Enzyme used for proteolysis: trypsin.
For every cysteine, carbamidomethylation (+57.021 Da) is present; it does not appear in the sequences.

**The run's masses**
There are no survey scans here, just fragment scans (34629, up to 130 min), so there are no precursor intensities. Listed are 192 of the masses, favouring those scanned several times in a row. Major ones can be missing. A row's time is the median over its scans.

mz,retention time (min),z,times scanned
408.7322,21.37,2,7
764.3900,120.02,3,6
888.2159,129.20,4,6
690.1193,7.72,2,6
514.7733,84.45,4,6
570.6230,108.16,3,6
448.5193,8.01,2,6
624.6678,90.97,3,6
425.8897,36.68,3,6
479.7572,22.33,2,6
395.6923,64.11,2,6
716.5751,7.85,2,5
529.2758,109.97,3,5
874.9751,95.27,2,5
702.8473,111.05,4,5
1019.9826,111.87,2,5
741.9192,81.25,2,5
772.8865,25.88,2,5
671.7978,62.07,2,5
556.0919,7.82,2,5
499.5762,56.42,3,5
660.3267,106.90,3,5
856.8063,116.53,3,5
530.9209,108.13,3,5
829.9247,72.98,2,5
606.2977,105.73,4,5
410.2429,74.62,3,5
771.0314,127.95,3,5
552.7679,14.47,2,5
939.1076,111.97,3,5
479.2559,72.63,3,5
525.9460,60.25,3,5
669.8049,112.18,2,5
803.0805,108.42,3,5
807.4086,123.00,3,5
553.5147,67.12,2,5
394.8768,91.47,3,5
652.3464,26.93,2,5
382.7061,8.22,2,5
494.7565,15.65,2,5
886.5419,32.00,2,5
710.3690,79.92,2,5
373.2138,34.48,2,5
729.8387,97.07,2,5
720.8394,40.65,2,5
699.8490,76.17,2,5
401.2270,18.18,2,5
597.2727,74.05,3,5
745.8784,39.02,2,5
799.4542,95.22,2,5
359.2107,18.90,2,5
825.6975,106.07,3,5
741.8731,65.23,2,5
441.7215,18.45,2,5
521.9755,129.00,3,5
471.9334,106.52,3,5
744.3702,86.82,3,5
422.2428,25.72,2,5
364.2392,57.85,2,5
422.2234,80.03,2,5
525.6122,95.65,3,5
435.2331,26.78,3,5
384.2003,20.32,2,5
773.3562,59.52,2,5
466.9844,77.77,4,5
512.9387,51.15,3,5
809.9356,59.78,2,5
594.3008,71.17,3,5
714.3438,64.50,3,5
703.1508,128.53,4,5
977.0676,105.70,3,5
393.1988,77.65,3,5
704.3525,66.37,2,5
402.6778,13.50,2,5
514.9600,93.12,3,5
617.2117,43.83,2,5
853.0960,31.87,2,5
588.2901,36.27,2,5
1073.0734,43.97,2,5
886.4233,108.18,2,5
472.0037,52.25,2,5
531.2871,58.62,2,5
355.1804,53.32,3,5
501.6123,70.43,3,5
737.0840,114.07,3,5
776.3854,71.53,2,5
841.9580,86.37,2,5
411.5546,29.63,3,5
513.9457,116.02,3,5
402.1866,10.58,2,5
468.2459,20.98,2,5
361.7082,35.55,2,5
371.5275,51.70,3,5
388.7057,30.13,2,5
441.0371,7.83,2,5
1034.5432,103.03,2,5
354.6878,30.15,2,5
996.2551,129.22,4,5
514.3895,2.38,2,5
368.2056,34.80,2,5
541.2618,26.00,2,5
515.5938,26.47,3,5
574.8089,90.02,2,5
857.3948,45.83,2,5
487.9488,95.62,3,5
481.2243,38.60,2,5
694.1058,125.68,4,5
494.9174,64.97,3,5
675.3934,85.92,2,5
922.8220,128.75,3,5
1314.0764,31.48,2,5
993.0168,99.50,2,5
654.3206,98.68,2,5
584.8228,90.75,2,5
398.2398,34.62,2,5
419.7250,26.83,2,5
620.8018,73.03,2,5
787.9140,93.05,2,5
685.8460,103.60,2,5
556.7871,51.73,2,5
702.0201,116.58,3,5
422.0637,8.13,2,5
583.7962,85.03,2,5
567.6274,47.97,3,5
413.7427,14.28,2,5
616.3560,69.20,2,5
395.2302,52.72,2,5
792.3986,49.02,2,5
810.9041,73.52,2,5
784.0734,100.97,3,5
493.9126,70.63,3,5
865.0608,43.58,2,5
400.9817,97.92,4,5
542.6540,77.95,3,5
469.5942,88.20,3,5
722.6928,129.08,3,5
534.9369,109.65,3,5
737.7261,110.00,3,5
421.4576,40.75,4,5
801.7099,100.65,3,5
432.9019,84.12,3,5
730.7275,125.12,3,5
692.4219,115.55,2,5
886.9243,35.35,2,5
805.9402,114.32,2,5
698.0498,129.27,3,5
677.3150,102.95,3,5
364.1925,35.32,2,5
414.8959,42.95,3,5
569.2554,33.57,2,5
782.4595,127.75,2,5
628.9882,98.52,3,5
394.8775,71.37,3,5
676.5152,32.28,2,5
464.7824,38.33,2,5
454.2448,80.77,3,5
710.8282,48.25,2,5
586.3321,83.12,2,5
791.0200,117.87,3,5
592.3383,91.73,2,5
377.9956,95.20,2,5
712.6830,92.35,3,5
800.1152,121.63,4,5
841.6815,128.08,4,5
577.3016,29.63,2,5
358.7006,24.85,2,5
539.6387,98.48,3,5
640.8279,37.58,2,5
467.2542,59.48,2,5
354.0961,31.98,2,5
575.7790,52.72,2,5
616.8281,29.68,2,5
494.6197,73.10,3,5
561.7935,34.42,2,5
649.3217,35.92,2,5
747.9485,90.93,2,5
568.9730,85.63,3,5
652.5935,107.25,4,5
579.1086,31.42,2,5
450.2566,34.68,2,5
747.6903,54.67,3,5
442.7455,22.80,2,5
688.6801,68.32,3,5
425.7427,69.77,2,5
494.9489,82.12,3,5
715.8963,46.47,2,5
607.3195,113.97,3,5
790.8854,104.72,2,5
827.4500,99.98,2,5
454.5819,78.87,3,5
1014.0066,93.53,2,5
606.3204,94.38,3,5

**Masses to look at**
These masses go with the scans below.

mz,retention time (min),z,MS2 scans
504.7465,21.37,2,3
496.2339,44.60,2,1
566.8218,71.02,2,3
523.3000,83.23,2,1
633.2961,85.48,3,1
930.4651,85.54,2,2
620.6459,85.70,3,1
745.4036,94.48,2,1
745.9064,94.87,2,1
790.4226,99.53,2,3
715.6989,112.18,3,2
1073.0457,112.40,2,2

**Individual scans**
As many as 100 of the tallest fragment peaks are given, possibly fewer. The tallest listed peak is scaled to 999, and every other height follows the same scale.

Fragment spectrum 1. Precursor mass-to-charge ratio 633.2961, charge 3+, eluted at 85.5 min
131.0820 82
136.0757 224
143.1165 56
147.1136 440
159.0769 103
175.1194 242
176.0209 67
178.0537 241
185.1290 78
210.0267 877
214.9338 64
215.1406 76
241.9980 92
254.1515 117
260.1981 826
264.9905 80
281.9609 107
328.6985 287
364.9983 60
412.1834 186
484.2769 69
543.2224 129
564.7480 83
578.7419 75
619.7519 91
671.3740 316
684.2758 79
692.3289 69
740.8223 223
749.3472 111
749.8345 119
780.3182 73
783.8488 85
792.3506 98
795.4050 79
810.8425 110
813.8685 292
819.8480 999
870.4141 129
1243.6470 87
Fragment assignments: {"147.1136": "y1", "260.1981": "y2", "671.3740": "y7", "1243.6470": "y13", "749.3472": "y15²⁺", "813.8685": "y16²⁺", "870.4141": "y17²⁺", "159.0769": "b2", "740.8223": "y15-NH3²⁺", "254.1515": "b3-H2O", "131.0820": "a2", "412.1834": "internal PAGAD"}
Peptide candidates:
#1 GTLEDTSLTEAAPAGADIK plus a calcium ion in place of two protons (+37.947 Da), site not determined (prob. 40%)

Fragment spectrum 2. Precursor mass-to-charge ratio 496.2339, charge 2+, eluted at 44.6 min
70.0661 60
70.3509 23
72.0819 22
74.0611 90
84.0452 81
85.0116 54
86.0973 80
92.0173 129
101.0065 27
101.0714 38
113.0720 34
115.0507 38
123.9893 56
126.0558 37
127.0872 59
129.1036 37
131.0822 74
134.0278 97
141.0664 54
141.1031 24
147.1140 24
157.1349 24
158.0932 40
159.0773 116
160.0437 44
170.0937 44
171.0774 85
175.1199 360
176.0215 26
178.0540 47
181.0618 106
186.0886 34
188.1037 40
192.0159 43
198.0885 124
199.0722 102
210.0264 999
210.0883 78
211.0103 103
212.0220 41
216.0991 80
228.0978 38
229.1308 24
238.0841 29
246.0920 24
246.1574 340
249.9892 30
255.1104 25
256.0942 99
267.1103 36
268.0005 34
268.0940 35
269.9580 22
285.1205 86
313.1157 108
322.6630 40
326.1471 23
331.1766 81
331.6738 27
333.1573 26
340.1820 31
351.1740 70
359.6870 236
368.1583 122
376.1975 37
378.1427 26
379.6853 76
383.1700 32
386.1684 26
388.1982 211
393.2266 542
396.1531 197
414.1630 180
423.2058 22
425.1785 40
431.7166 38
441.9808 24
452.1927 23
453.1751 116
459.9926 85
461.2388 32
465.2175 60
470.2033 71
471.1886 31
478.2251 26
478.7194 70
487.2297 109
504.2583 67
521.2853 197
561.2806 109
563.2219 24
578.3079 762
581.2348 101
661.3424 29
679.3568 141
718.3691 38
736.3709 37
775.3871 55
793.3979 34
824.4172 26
Fragment assignments: {"175.1199": "y1", "246.1574": "y2", "393.2266": "y3", "521.2853": "y4", "578.3079": "y5", "679.3568": "y6", "340.1820": "y6²⁺", "736.3709": "y7", "793.3979": "y8", "199.0722": "b2", "256.0942": "b3", "313.1157": "b4", "414.1630": "b5", "471.1886": "b6", "158.0932": "y1-NH3", "229.1308": "y2-NH3", "376.1975": "y3-NH3", "504.2583": "y4-NH3", "561.2806": "y5-NH3", "661.3424": "y6-H2O", "331.1766": "y6-H2O²⁺", "718.3691": "y7-H2O", "359.6870": "y7-H2O²⁺", "775.3871": "y8-H2O", "388.1982": "y8-H2O²⁺", "431.7166": "y9-H2O²⁺", "181.0618": "b2-H2O", "238.0841": "b3-H2O", "396.1531": "b5-H2O", "453.1751": "b6-H2O", "581.2348": "b7-H2O", "84.0452": "a1", "171.0774": "a2", "228.0978": "a3", "285.1205": "a4", "386.1684": "a5", "487.2297": "precursor-H2O²⁺", "115.0507": "internal GG", "131.0822": "internal GT-CO", "141.0664": "internal GT-H2O", "159.0773": "internal GT", "186.0886": "internal GQ", "198.0885": "internal GGT-H2O", "216.0991": "internal GGT", "333.1573": "internal GQF", "74.0611": "Imm-T", "101.0714": "Imm-Q"}
Peptide candidates:
#1 (-17.03)-QSGGTGQFAR (prob. 99%)

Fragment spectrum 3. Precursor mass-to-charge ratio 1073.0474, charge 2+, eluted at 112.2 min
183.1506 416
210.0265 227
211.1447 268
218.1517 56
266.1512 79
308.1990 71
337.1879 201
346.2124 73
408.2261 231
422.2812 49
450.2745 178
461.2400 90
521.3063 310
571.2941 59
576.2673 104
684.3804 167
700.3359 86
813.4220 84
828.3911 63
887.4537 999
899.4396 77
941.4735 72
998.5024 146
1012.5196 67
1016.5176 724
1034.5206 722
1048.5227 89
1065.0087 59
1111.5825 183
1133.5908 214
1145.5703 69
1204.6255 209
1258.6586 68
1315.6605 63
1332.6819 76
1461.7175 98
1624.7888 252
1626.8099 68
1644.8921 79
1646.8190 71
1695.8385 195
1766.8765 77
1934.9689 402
Fragment assignments: {"218.1517": "y2", "346.2124": "y3", "461.2400": "y4", "576.2673": "y5", "887.4537": "y8", "1034.5206": "y9", "1133.5908": "y10", "1204.6255": "y11", "1332.6819": "y12", "1461.7175": "y13", "1624.7888": "y14", "1695.8385": "y15", "1766.8765": "y16", "1934.9689": "y18", "1016.5176": "y19²⁺", "211.1447": "b2", "308.1990": "b3", "450.2745": "b5", "521.3063": "b6", "684.3804": "b7", "813.4220": "b8", "941.4735": "b9", "1012.5196": "b10", "1111.5825": "b11", "1258.6586": "b12", "1315.6605": "y12-NH3", "183.1506": "a2", "422.2812": "a5", "266.1512": "internal PPA", "337.1879": "internal PPAA", "408.2261": "internal PPAAA", "571.2941": "internal PPAAAY"}
Peptide candidates:
#1 LPPAAAYEQAVFPTLDDQAK (prob. 99%)

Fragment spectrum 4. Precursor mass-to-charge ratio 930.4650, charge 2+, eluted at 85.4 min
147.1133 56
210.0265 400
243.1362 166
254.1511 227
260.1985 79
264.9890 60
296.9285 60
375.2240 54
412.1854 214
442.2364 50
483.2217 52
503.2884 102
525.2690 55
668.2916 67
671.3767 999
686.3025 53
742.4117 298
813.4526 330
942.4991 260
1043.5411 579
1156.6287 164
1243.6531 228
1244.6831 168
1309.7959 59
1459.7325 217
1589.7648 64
Fragment assignments: {"147.1133": "y1", "260.1985": "y2", "375.2240": "y3", "503.2884": "y5", "671.3767": "y7", "742.4117": "y8", "813.4526": "y9", "942.4991": "y10", "1043.5411": "y11", "1156.6287": "y12", "1243.6531": "y13", "1459.7325": "y15", "254.1511": "b3-H2O", "686.3025": "b7-H2O", "243.1362": "internal LE", "412.1854": "internal PAGAD", "525.2690": "internal PAGADI"}
Peptide candidates:
#1 GTLEDTSLTEAAPAGADIK (prob. 99%)

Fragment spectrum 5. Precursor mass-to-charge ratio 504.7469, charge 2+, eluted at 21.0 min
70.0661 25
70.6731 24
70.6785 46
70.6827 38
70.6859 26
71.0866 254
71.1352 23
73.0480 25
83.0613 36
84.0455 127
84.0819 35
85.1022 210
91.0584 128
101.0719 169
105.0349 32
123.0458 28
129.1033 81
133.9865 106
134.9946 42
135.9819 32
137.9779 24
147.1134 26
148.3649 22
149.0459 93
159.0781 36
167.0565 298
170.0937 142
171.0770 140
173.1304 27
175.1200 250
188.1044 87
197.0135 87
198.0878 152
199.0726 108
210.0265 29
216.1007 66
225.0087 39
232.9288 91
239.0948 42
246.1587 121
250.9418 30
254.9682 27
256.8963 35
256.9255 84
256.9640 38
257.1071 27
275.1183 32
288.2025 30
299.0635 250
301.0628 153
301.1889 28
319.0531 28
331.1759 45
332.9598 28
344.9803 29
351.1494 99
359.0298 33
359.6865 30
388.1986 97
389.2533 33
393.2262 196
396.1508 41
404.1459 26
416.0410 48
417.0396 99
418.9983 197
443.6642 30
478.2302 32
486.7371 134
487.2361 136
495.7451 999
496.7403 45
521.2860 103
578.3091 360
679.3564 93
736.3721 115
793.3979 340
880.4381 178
Relative to scan 2, this peptide measures about 17.03 Da heavier. Recurring here: scan 2's y1, y2, y3, y4, y5, y6, y7 and y8. Shifted by that mass: scan 2's b2 to 216.1007.
Fragment assignments: {"175.1200": "y1", "246.1587": "y2", "393.2262": "y3", "521.2860": "y4", "578.3091": "y5", "679.3564": "y6", "736.3721": "y7", "793.3979": "y8", "880.4381": "y9", "216.1007": "b2", "331.1759": "y6-H2O²⁺", "359.6865": "y7-H2O²⁺", "388.1986": "y8-H2O²⁺", "198.0878": "b2-H2O", "199.0726": "b2-NH3", "101.0719": "a1", "188.1044": "a2", "495.7451": "precursor-H2O²⁺", "159.0781": "internal GT", "84.0455": "Imm-Q-NH3"}
Peptide candidates:
#1 QSGGTGQFAR (prob. 99%)

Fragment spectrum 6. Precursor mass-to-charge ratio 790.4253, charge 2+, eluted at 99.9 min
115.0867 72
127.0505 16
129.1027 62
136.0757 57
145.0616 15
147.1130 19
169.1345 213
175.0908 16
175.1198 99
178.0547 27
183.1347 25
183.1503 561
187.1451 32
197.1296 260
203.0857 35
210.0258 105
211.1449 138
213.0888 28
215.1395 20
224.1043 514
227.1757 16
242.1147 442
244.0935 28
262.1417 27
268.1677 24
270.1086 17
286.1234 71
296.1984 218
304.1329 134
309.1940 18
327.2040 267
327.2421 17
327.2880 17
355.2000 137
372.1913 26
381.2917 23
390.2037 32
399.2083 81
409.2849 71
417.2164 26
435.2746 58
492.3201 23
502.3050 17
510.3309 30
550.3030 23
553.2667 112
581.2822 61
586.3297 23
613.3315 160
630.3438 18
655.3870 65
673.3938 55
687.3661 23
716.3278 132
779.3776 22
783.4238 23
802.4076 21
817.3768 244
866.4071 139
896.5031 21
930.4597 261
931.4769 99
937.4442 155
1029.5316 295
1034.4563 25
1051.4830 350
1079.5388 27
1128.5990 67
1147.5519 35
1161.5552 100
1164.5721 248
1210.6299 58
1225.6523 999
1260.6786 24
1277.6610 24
Fragment assignments: {"147.1130": "y1", "262.1417": "y2", "390.2037": "y3", "553.2667": "y4", "716.3278": "y5", "817.3768": "y6", "930.4597": "y7", "1029.5316": "y8", "1128.5990": "y9", "1225.6523": "y10", "613.3315": "y10²⁺", "145.0616": "b2", "242.1147": "b3", "355.2000": "b4", "129.1027": "y1-H2O", "372.1913": "y3-H2O", "127.0505": "b2-H2O", "224.1043": "b3-H2O", "327.2040": "a4", "169.1345": "internal PV-CO", "183.1503": "internal PI-CO", "187.1451": "internal IT-CO", "197.1296": "internal PV", "211.1449": "internal PI", "215.1395": "internal IT", "244.0935": "internal QD", "296.1984": "internal PVV", "409.2849": "internal IPVV", "510.3309": "internal PVVIT", "673.3938": "internal PVVITY", "136.0757": "Imm-Y"}
Peptide candidates:
#1 GSPIPVVITYYQDK (prob. 99%)

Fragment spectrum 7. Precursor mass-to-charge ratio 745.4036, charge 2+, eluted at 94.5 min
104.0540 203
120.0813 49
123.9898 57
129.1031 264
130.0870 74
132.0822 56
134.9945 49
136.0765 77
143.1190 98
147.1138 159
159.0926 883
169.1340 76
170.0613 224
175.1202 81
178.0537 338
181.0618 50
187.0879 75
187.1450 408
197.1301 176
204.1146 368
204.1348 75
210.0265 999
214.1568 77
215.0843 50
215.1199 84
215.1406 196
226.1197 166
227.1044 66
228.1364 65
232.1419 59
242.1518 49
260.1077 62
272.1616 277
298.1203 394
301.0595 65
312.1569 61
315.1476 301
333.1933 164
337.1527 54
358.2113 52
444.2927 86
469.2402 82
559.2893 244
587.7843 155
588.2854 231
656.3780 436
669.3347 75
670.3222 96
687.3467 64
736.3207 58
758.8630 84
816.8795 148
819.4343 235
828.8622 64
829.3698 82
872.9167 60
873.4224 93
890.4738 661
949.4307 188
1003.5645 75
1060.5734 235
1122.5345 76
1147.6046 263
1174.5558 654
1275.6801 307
Fragment assignments: {"175.1202": "y1", "232.1419": "y2", "444.2927": "y4", "656.3780": "y6", "819.4343": "y7", "890.4738": "y8", "1003.5645": "y9", "1060.5734": "y10", "1147.6046": "y11", "1275.6801": "y13", "215.1406": "b2", "272.1616": "b3", "197.1301": "b2-H2O", "469.2402": "b6-H2O", "187.1450": "a2", "242.1518": "internal LGA", "136.0765": "Imm-Y"}
Peptide candidates:
#1 TLGASGIAYPDLVGR (prob. 99%)

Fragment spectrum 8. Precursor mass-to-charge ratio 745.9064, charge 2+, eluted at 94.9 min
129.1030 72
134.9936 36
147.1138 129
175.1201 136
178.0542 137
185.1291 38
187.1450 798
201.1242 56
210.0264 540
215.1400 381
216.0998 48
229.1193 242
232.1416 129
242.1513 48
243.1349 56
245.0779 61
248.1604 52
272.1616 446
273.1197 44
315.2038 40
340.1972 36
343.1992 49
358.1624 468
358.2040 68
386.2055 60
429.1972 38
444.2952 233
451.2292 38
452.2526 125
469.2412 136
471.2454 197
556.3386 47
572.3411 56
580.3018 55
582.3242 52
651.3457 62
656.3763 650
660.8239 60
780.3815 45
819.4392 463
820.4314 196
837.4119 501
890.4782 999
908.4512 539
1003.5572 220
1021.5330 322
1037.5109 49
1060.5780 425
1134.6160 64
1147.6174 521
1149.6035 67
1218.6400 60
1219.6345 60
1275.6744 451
Fragment assignments: {"175.1201": "y1", "232.1416": "y2", "444.2952": "y4", "656.3763": "y6", "819.4392": "y7", "890.4782": "y8", "1003.5572": "y9", "1060.5780": "y10", "1147.6174": "y11", "1275.6744": "y13", "215.1400": "b2", "272.1616": "b3", "343.1992": "b4", "469.2412": "b6-H2O", "582.3242": "b7-H2O", "187.1450": "a2", "315.2038": "a4", "185.1291": "internal IA", "201.1242": "internal DL-CO", "216.0998": "internal GAS", "229.1193": "internal DL", "242.1513": "internal LGA", "273.1197": "internal GASG"}
Peptide candidates:
#1 TLGASGIAYPDLVGR as its M+1 isotope (prob. 99%)

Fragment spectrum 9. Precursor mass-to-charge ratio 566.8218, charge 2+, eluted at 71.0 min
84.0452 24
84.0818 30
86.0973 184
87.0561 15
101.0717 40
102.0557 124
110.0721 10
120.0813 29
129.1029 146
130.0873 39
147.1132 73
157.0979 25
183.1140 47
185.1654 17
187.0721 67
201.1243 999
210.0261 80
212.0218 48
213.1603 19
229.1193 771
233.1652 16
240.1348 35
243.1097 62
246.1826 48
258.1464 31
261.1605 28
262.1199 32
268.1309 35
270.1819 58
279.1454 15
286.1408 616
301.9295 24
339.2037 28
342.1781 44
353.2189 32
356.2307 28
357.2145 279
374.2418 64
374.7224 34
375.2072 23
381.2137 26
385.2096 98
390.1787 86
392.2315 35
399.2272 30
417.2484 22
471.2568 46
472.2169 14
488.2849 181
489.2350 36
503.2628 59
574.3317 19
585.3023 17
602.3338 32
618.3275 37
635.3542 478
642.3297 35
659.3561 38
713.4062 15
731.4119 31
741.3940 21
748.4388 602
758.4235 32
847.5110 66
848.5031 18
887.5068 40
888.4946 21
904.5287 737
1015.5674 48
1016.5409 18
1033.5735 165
Fragment assignments: {"147.1132": "y1", "246.1826": "y2", "374.2418": "y3", "488.2849": "y4", "635.3542": "y5", "748.4388": "y6", "374.7224": "y6²⁺", "847.5110": "y7", "904.5287": "y8", "1033.5735": "y9", "229.1193": "b2", "286.1408": "b3", "385.2096": "b4", "129.1029": "y1-H2O", "130.0873": "y1-NH3", "356.2307": "y3-H2O", "357.2145": "y3-NH3", "471.2568": "y4-NH3", "618.3275": "y5-NH3", "731.4119": "y6-NH3", "887.5068": "y8-NH3", "1015.5674": "y9-H2O", "1016.5409": "y9-NH3", "268.1309": "b3-H2O", "741.3940": "b7-H2O", "201.1243": "a2", "258.1464": "a3", "157.0979": "internal GV", "185.1654": "internal VI-CO", "187.0721": "internal EG", "213.1603": "internal VI", "233.1652": "internal IF-CO", "243.1097": "internal NQ", "261.1605": "internal IF", "262.1199": "internal FN", "270.1819": "internal GVI", "342.1781": "internal NQV", "375.2072": "internal IFN", "390.1787": "internal FNQ", "399.2272": "internal EGVI", "417.2484": "internal GVIF", "503.2628": "internal IFNQ", "84.0452": "Imm-E-H2O", "84.0818": "Imm-K-NH3", "86.0973": "Imm-L/I", "87.0561": "Imm-N", "101.0717": "Imm-Q", "102.0557": "Imm-E", "120.0813": "Imm-F"}
Peptide candidates:
#1 VEGVIFNQVK (prob. 99%)

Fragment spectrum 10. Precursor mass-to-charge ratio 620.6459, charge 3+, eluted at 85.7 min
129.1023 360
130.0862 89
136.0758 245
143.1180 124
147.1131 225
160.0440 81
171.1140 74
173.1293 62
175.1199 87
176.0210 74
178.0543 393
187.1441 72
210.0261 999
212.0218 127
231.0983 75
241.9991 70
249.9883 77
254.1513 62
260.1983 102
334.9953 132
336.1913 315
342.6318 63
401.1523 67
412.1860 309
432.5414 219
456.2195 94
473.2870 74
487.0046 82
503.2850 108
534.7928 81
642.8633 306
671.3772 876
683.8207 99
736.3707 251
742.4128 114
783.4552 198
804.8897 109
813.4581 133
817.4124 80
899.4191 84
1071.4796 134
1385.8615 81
Same neutral mass as scan 4, in a different charge state and at about the same time. Shared peaks include scan 4's y1, y2, y5, y7, y8 and y9.
Fragment assignments: {"147.1131": "y1", "260.1983": "y2", "503.2850": "y5", "671.3772": "y7", "336.1913": "y7²⁺", "742.4128": "y8", "813.4581": "y9", "129.1023": "y1-H2O", "130.0862": "y1-NH3", "254.1513": "b3-H2O", "412.1860": "internal PAGAD"}
Peptide candidates:
#1 GTLEDTSLTEAAPAGADIK (prob. 90%)

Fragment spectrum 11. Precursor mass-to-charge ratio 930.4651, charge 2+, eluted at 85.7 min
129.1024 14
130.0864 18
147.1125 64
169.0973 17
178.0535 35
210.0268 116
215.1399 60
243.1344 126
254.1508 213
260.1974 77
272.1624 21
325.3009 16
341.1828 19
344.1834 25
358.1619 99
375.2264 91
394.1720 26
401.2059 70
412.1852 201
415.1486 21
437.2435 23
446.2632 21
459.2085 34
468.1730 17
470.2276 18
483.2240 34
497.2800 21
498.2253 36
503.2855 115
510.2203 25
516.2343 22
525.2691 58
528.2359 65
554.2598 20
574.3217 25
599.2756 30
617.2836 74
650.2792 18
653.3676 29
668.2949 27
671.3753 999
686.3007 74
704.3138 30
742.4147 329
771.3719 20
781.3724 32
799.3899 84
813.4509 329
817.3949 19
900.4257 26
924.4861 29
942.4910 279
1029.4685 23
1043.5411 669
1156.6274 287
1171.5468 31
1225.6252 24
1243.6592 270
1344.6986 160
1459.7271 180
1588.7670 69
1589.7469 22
The same precursor as scan 4 and at about the same time. The peaks in common include scan 4's y7, y8, y9, y10, y11, y12, y13 and y15.
Fragment assignments: {"147.1125": "y1", "260.1974": "y2", "375.2264": "y3", "446.2632": "y4", "503.2855": "y5", "574.3217": "y6", "671.3753": "y7", "742.4147": "y8", "813.4509": "y9", "942.4910": "y10", "1043.5411": "y11", "1156.6274": "y12", "1243.6592": "y13", "1344.6986": "y14", "1459.7271": "y15", "1588.7670": "y16", "272.1624": "b3", "401.2059": "b4", "516.2343": "b5", "617.2836": "b6", "704.3138": "b7", "817.3949": "b8", "129.1024": "y1-H2O", "130.0864": "y1-NH3", "653.3676": "y7-H2O", "924.4861": "y10-H2O", "254.1508": "b3-H2O", "498.2253": "b5-H2O", "599.2756": "b6-H2O", "686.3007": "b7-H2O", "799.3899": "b8-H2O", "900.4257": "b9-H2O", "1029.4685": "b10-H2O", "1171.5468": "b12-H2O", "169.0973": "internal AP", "215.1399": "internal TL", "243.1344": "internal LE", "344.1834": "internal TLE", "358.1619": "internal LED", "412.1852": "internal PAGAD", "459.2085": "internal TLED", "525.2691": "internal PAGADI"}
Peptide candidates:
#1 GTLEDTSLTEAAPAGADIK (prob. 99%)

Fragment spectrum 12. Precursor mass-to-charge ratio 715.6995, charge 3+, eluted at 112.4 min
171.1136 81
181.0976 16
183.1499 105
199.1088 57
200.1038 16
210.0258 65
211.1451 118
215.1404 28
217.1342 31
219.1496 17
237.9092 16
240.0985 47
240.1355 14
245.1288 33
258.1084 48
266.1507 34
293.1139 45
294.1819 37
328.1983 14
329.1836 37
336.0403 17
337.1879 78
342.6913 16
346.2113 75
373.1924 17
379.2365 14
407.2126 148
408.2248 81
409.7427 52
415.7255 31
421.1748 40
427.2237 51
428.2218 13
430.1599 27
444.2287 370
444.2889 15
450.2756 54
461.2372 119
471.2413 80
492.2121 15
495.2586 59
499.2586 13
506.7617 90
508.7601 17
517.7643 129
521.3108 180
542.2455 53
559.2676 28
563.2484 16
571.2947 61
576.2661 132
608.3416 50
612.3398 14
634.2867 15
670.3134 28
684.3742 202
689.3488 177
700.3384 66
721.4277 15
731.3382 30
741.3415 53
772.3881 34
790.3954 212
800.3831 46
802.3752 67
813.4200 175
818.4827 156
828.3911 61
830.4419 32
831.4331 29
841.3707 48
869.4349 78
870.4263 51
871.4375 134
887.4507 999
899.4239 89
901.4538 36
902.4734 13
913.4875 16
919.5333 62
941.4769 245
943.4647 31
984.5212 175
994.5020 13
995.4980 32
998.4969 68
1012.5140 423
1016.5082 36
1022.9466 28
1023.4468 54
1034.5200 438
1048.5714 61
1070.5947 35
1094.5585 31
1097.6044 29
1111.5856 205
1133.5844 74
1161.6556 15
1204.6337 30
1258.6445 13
The same neutral mass as scan 3, in a different charge state and at about the same time. The peaks in common include scan 3's y3, y4, y5, y8, y9, y10, y11 and y19²⁺.
Fragment assignments: {"346.2113": "y3", "461.2372": "y4", "576.2661": "y5", "689.3488": "y6", "790.3954": "y7", "887.4507": "y8", "444.2287": "y8²⁺", "1034.5200": "y9", "517.7643": "y9²⁺", "1133.5844": "y10", "1204.6337": "y11", "1016.5082": "y19²⁺", "211.1451": "b2", "379.2365": "b4", "450.2756": "b5", "521.3108": "b6", "684.3742": "b7", "813.4200": "b8", "941.4769": "b9", "1012.5140": "b10", "1111.5856": "b11", "1258.6445": "b12", "328.1983": "y3-H2O", "329.1836": "y3-NH3", "772.3881": "y7-H2O", "869.4349": "y8-H2O", "870.4263": "y8-NH3", "508.7601": "y9-H2O²⁺", "994.5020": "b10-H2O", "1094.5585": "b11-NH3", "183.1499": "a2", "913.4875": "a9", "181.0976": "internal PT-H2O", "199.1088": "internal PT", "200.1038": "internal QA", "215.1404": "internal TL", "217.1342": "internal FP-CO", "240.0985": "internal EQ-H2O", "240.1355": "internal PAA", "245.1288": "internal FP", "258.1084": "internal EQ", "266.1507": "internal PPA", "293.1139": "internal YE", "337.1879": "internal PPAA", "421.1748": "internal YEQ", "427.2237": "internal PTLD", "430.1599": "internal DDQA", "492.2121": "internal AYEQ", "542.2455": "internal PTLDD"}
Peptide candidates:
#1 LPPAAAYEQAVFPTLDDQAK (prob. 99%)
Probable second peptide in the scan: GLMAKPSGEIIETPIISNFK, 3+, precursor 715.73. Ions: b2 171.1136, y2 294.1819, b4 373.1924, y3 408.2248, y4 495.2586, y5 608.3416, y6 721.4277, y7 818.4827, b9 871.4375, y8 919.5333, b10 984.5212, y9 1048.5714, b11 1097.6044, y10 1161.6556

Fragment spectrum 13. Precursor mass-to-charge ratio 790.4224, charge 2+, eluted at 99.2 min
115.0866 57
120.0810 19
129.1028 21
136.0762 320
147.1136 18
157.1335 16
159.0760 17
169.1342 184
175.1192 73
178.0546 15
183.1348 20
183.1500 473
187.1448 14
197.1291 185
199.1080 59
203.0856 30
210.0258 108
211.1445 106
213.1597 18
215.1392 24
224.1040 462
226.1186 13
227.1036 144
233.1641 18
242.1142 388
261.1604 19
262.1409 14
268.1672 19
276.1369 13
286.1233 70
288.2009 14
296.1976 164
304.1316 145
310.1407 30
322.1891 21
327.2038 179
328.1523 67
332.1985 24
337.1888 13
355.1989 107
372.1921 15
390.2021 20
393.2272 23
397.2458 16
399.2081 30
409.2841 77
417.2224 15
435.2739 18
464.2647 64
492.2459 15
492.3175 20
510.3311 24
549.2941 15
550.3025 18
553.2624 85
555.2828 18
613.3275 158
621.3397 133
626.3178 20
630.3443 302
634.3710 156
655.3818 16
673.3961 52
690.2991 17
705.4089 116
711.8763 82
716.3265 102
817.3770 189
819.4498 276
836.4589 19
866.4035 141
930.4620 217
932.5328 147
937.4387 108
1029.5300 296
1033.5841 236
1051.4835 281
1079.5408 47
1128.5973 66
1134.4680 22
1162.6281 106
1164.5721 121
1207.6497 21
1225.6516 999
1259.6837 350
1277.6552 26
Same precursor as scan 6. Recurring here: scan 6's y4, y5, y6, y7, y8, y9, y10 and y10²⁺.
Fragment assignments: {"147.1136": "y1", "262.1409": "y2", "390.2021": "y3", "553.2624": "y4", "716.3265": "y5", "817.3770": "y6", "930.4620": "y7", "1029.5300": "y8", "1128.5973": "y9", "1225.6516": "y10", "613.3275": "y10²⁺", "242.1142": "b3", "355.1989": "b4", "129.1028": "y1-H2O", "372.1921": "y3-H2O", "1207.6497": "y10-H2O", "224.1040": "b3-H2O", "337.1888": "b4-H2O", "327.2038": "a4", "296.1976": "internal PVV", "409.2841": "internal IPVV", "510.3311": "internal PVVIT", "673.3961": "internal PVVITY", "136.0762": "Imm-Y"}
Peptide candidates:
#1 GSPIPVVITYYQDK (prob. 99%)
Probable second peptide in the scan: GTYPETLNAGIAAFR, 2+, precursor 790.91. Ions: b2 159.0760, y1 175.1192, y2 322.1891, y3 393.2272, y4 464.2647, y6 634.3710, y7 705.4089, y8 819.4498, y9 932.5328, y10 1033.5841, y11 1162.6281, y12 1259.6837

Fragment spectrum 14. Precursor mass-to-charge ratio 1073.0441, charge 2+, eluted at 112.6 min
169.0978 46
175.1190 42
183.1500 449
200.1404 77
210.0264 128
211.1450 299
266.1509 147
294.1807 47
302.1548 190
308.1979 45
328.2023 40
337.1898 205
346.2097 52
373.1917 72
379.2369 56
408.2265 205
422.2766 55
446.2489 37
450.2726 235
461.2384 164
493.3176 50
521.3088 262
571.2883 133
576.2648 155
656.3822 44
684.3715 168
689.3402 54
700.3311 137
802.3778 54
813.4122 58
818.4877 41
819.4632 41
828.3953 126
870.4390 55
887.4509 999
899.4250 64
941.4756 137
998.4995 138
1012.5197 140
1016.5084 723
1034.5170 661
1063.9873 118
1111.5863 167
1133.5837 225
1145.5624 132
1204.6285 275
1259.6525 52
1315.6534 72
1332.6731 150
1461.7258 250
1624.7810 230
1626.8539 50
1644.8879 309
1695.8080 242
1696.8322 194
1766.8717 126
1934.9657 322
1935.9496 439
Same neutral mass as scan 12, at another charge and at about the same time. Recurring here: scan 12's y4, y5, y6, y8, y9, y10, y11 and y19²⁺.
Fragment assignments: {"346.2097": "y3", "461.2384": "y4", "576.2648": "y5", "689.3402": "y6", "887.4509": "y8", "1034.5170": "y9", "1133.5837": "y10", "1204.6285": "y11", "1332.6731": "y12", "1461.7258": "y13", "1624.7810": "y14", "1695.8080": "y15", "1766.8717": "y16", "1934.9657": "y18", "1016.5084": "y19²⁺", "211.1450": "b2", "308.1979": "b3", "379.2369": "b4", "450.2726": "b5", "521.3088": "b6", "684.3715": "b7", "813.4122": "b8", "941.4756": "b9", "1012.5197": "b10", "1111.5863": "b11", "200.1404": "y2-H2O", "1315.6534": "y12-NH3", "183.1500": "a2", "422.2766": "a5", "493.3176": "a6", "656.3822": "a7", "169.0978": "internal PA", "266.1509": "internal PPA", "337.1898": "internal PPAA", "408.2265": "internal PPAAA", "571.2883": "internal PPAAAY"}
Peptide candidates:
#1 LPPAAAYEQAVFPTLDDQAK (prob. 99%)

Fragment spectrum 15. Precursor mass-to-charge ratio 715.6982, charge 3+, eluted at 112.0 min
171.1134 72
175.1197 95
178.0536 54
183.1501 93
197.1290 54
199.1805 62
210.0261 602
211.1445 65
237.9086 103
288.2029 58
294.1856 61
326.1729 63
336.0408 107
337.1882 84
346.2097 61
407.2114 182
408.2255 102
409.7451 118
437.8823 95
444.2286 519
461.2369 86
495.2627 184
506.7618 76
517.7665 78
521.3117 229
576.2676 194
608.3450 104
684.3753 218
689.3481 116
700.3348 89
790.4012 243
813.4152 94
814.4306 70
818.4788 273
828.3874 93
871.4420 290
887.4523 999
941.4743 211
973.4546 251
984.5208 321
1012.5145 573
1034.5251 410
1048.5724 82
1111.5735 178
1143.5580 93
Same neutral mass as scan 14, at another charge. The peaks in common include that scan's b10, b11, y3, y4, y5, y6, y8 and y9.
Fragment assignments: {"346.2097": "y3", "461.2369": "y4", "576.2676": "y5", "689.3481": "y6", "790.4012": "y7", "887.4523": "y8", "444.2286": "y8²⁺", "1034.5251": "y9", "517.7665": "y9²⁺", "211.1445": "b2", "521.3117": "b6", "684.3753": "b7", "813.4152": "b8", "941.4743": "b9", "1012.5145": "b10", "1111.5735": "b11", "183.1501": "a2", "984.5208": "a10", "171.1134": "internal AV", "337.1882": "internal PPAA", "408.2255": "internal PPAAA"}
Peptide candidates:
#1 LPPAAAYEQAVFPTLDDQAK (prob. 98%)

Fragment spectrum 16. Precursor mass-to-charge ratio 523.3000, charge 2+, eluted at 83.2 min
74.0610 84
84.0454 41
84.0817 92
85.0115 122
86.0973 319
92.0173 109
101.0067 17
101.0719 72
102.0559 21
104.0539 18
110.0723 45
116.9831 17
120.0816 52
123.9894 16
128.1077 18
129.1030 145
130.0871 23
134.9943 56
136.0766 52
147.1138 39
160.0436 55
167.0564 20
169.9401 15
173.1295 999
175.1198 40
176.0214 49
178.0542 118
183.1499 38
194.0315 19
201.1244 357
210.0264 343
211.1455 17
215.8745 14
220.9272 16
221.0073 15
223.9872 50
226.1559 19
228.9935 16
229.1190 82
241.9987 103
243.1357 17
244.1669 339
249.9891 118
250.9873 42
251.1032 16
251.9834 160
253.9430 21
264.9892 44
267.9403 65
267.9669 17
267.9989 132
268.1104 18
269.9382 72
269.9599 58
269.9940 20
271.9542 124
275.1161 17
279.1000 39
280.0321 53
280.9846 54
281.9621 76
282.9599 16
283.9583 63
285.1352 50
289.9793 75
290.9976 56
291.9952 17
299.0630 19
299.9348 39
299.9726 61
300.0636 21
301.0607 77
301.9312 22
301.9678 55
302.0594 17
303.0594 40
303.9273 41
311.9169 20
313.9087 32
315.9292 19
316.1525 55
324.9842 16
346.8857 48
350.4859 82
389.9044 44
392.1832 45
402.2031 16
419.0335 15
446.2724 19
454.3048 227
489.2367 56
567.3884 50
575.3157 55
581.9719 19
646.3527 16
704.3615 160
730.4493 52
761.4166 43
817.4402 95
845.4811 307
Fragment assignments: {"147.1138": "y1", "244.1669": "y2", "454.3048": "y4", "567.3884": "y5", "730.4493": "y6", "845.4811": "y7", "201.1244": "b2", "316.1525": "b3", "129.1030": "y1-H2O", "130.0871": "y1-NH3", "226.1559": "y2-H2O", "74.0610": "a1", "173.1295": "a2", "392.1832": "internal DYL", "489.2367": "internal DYLP", "84.0817": "Imm-K-NH3", "86.0973": "Imm-L/I", "136.0766": "Imm-Y"}
Peptide candidates:
#1 TVDYLPLPK (prob. 99%)

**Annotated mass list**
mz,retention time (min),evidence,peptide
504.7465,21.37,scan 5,QSGGTGQFAR
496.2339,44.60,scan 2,(-17.03)-QSGGTGQFAR
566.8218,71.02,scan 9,VEGVIFNQVK
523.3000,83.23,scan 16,TVDYLPLPK
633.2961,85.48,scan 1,"GTLEDTSLTEAAPAGADIK plus a calcium ion in place of two protons (+37.947 Da), site not determined (only a guess)"
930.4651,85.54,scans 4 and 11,GTLEDTSLTEAAPAGADIK
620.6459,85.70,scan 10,GTLEDTSLTEAAPAGADIK
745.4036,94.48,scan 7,TLGASGIAYPDLVGR
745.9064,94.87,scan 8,TLGASGIAYPDLVGR as its M+1 isotope
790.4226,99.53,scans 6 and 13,GSPIPVVITYYQDK
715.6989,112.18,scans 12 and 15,LPPAAAYEQAVFPTLDDQAK
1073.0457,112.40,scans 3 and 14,LPPAAAYEQAVFPTLDDQAK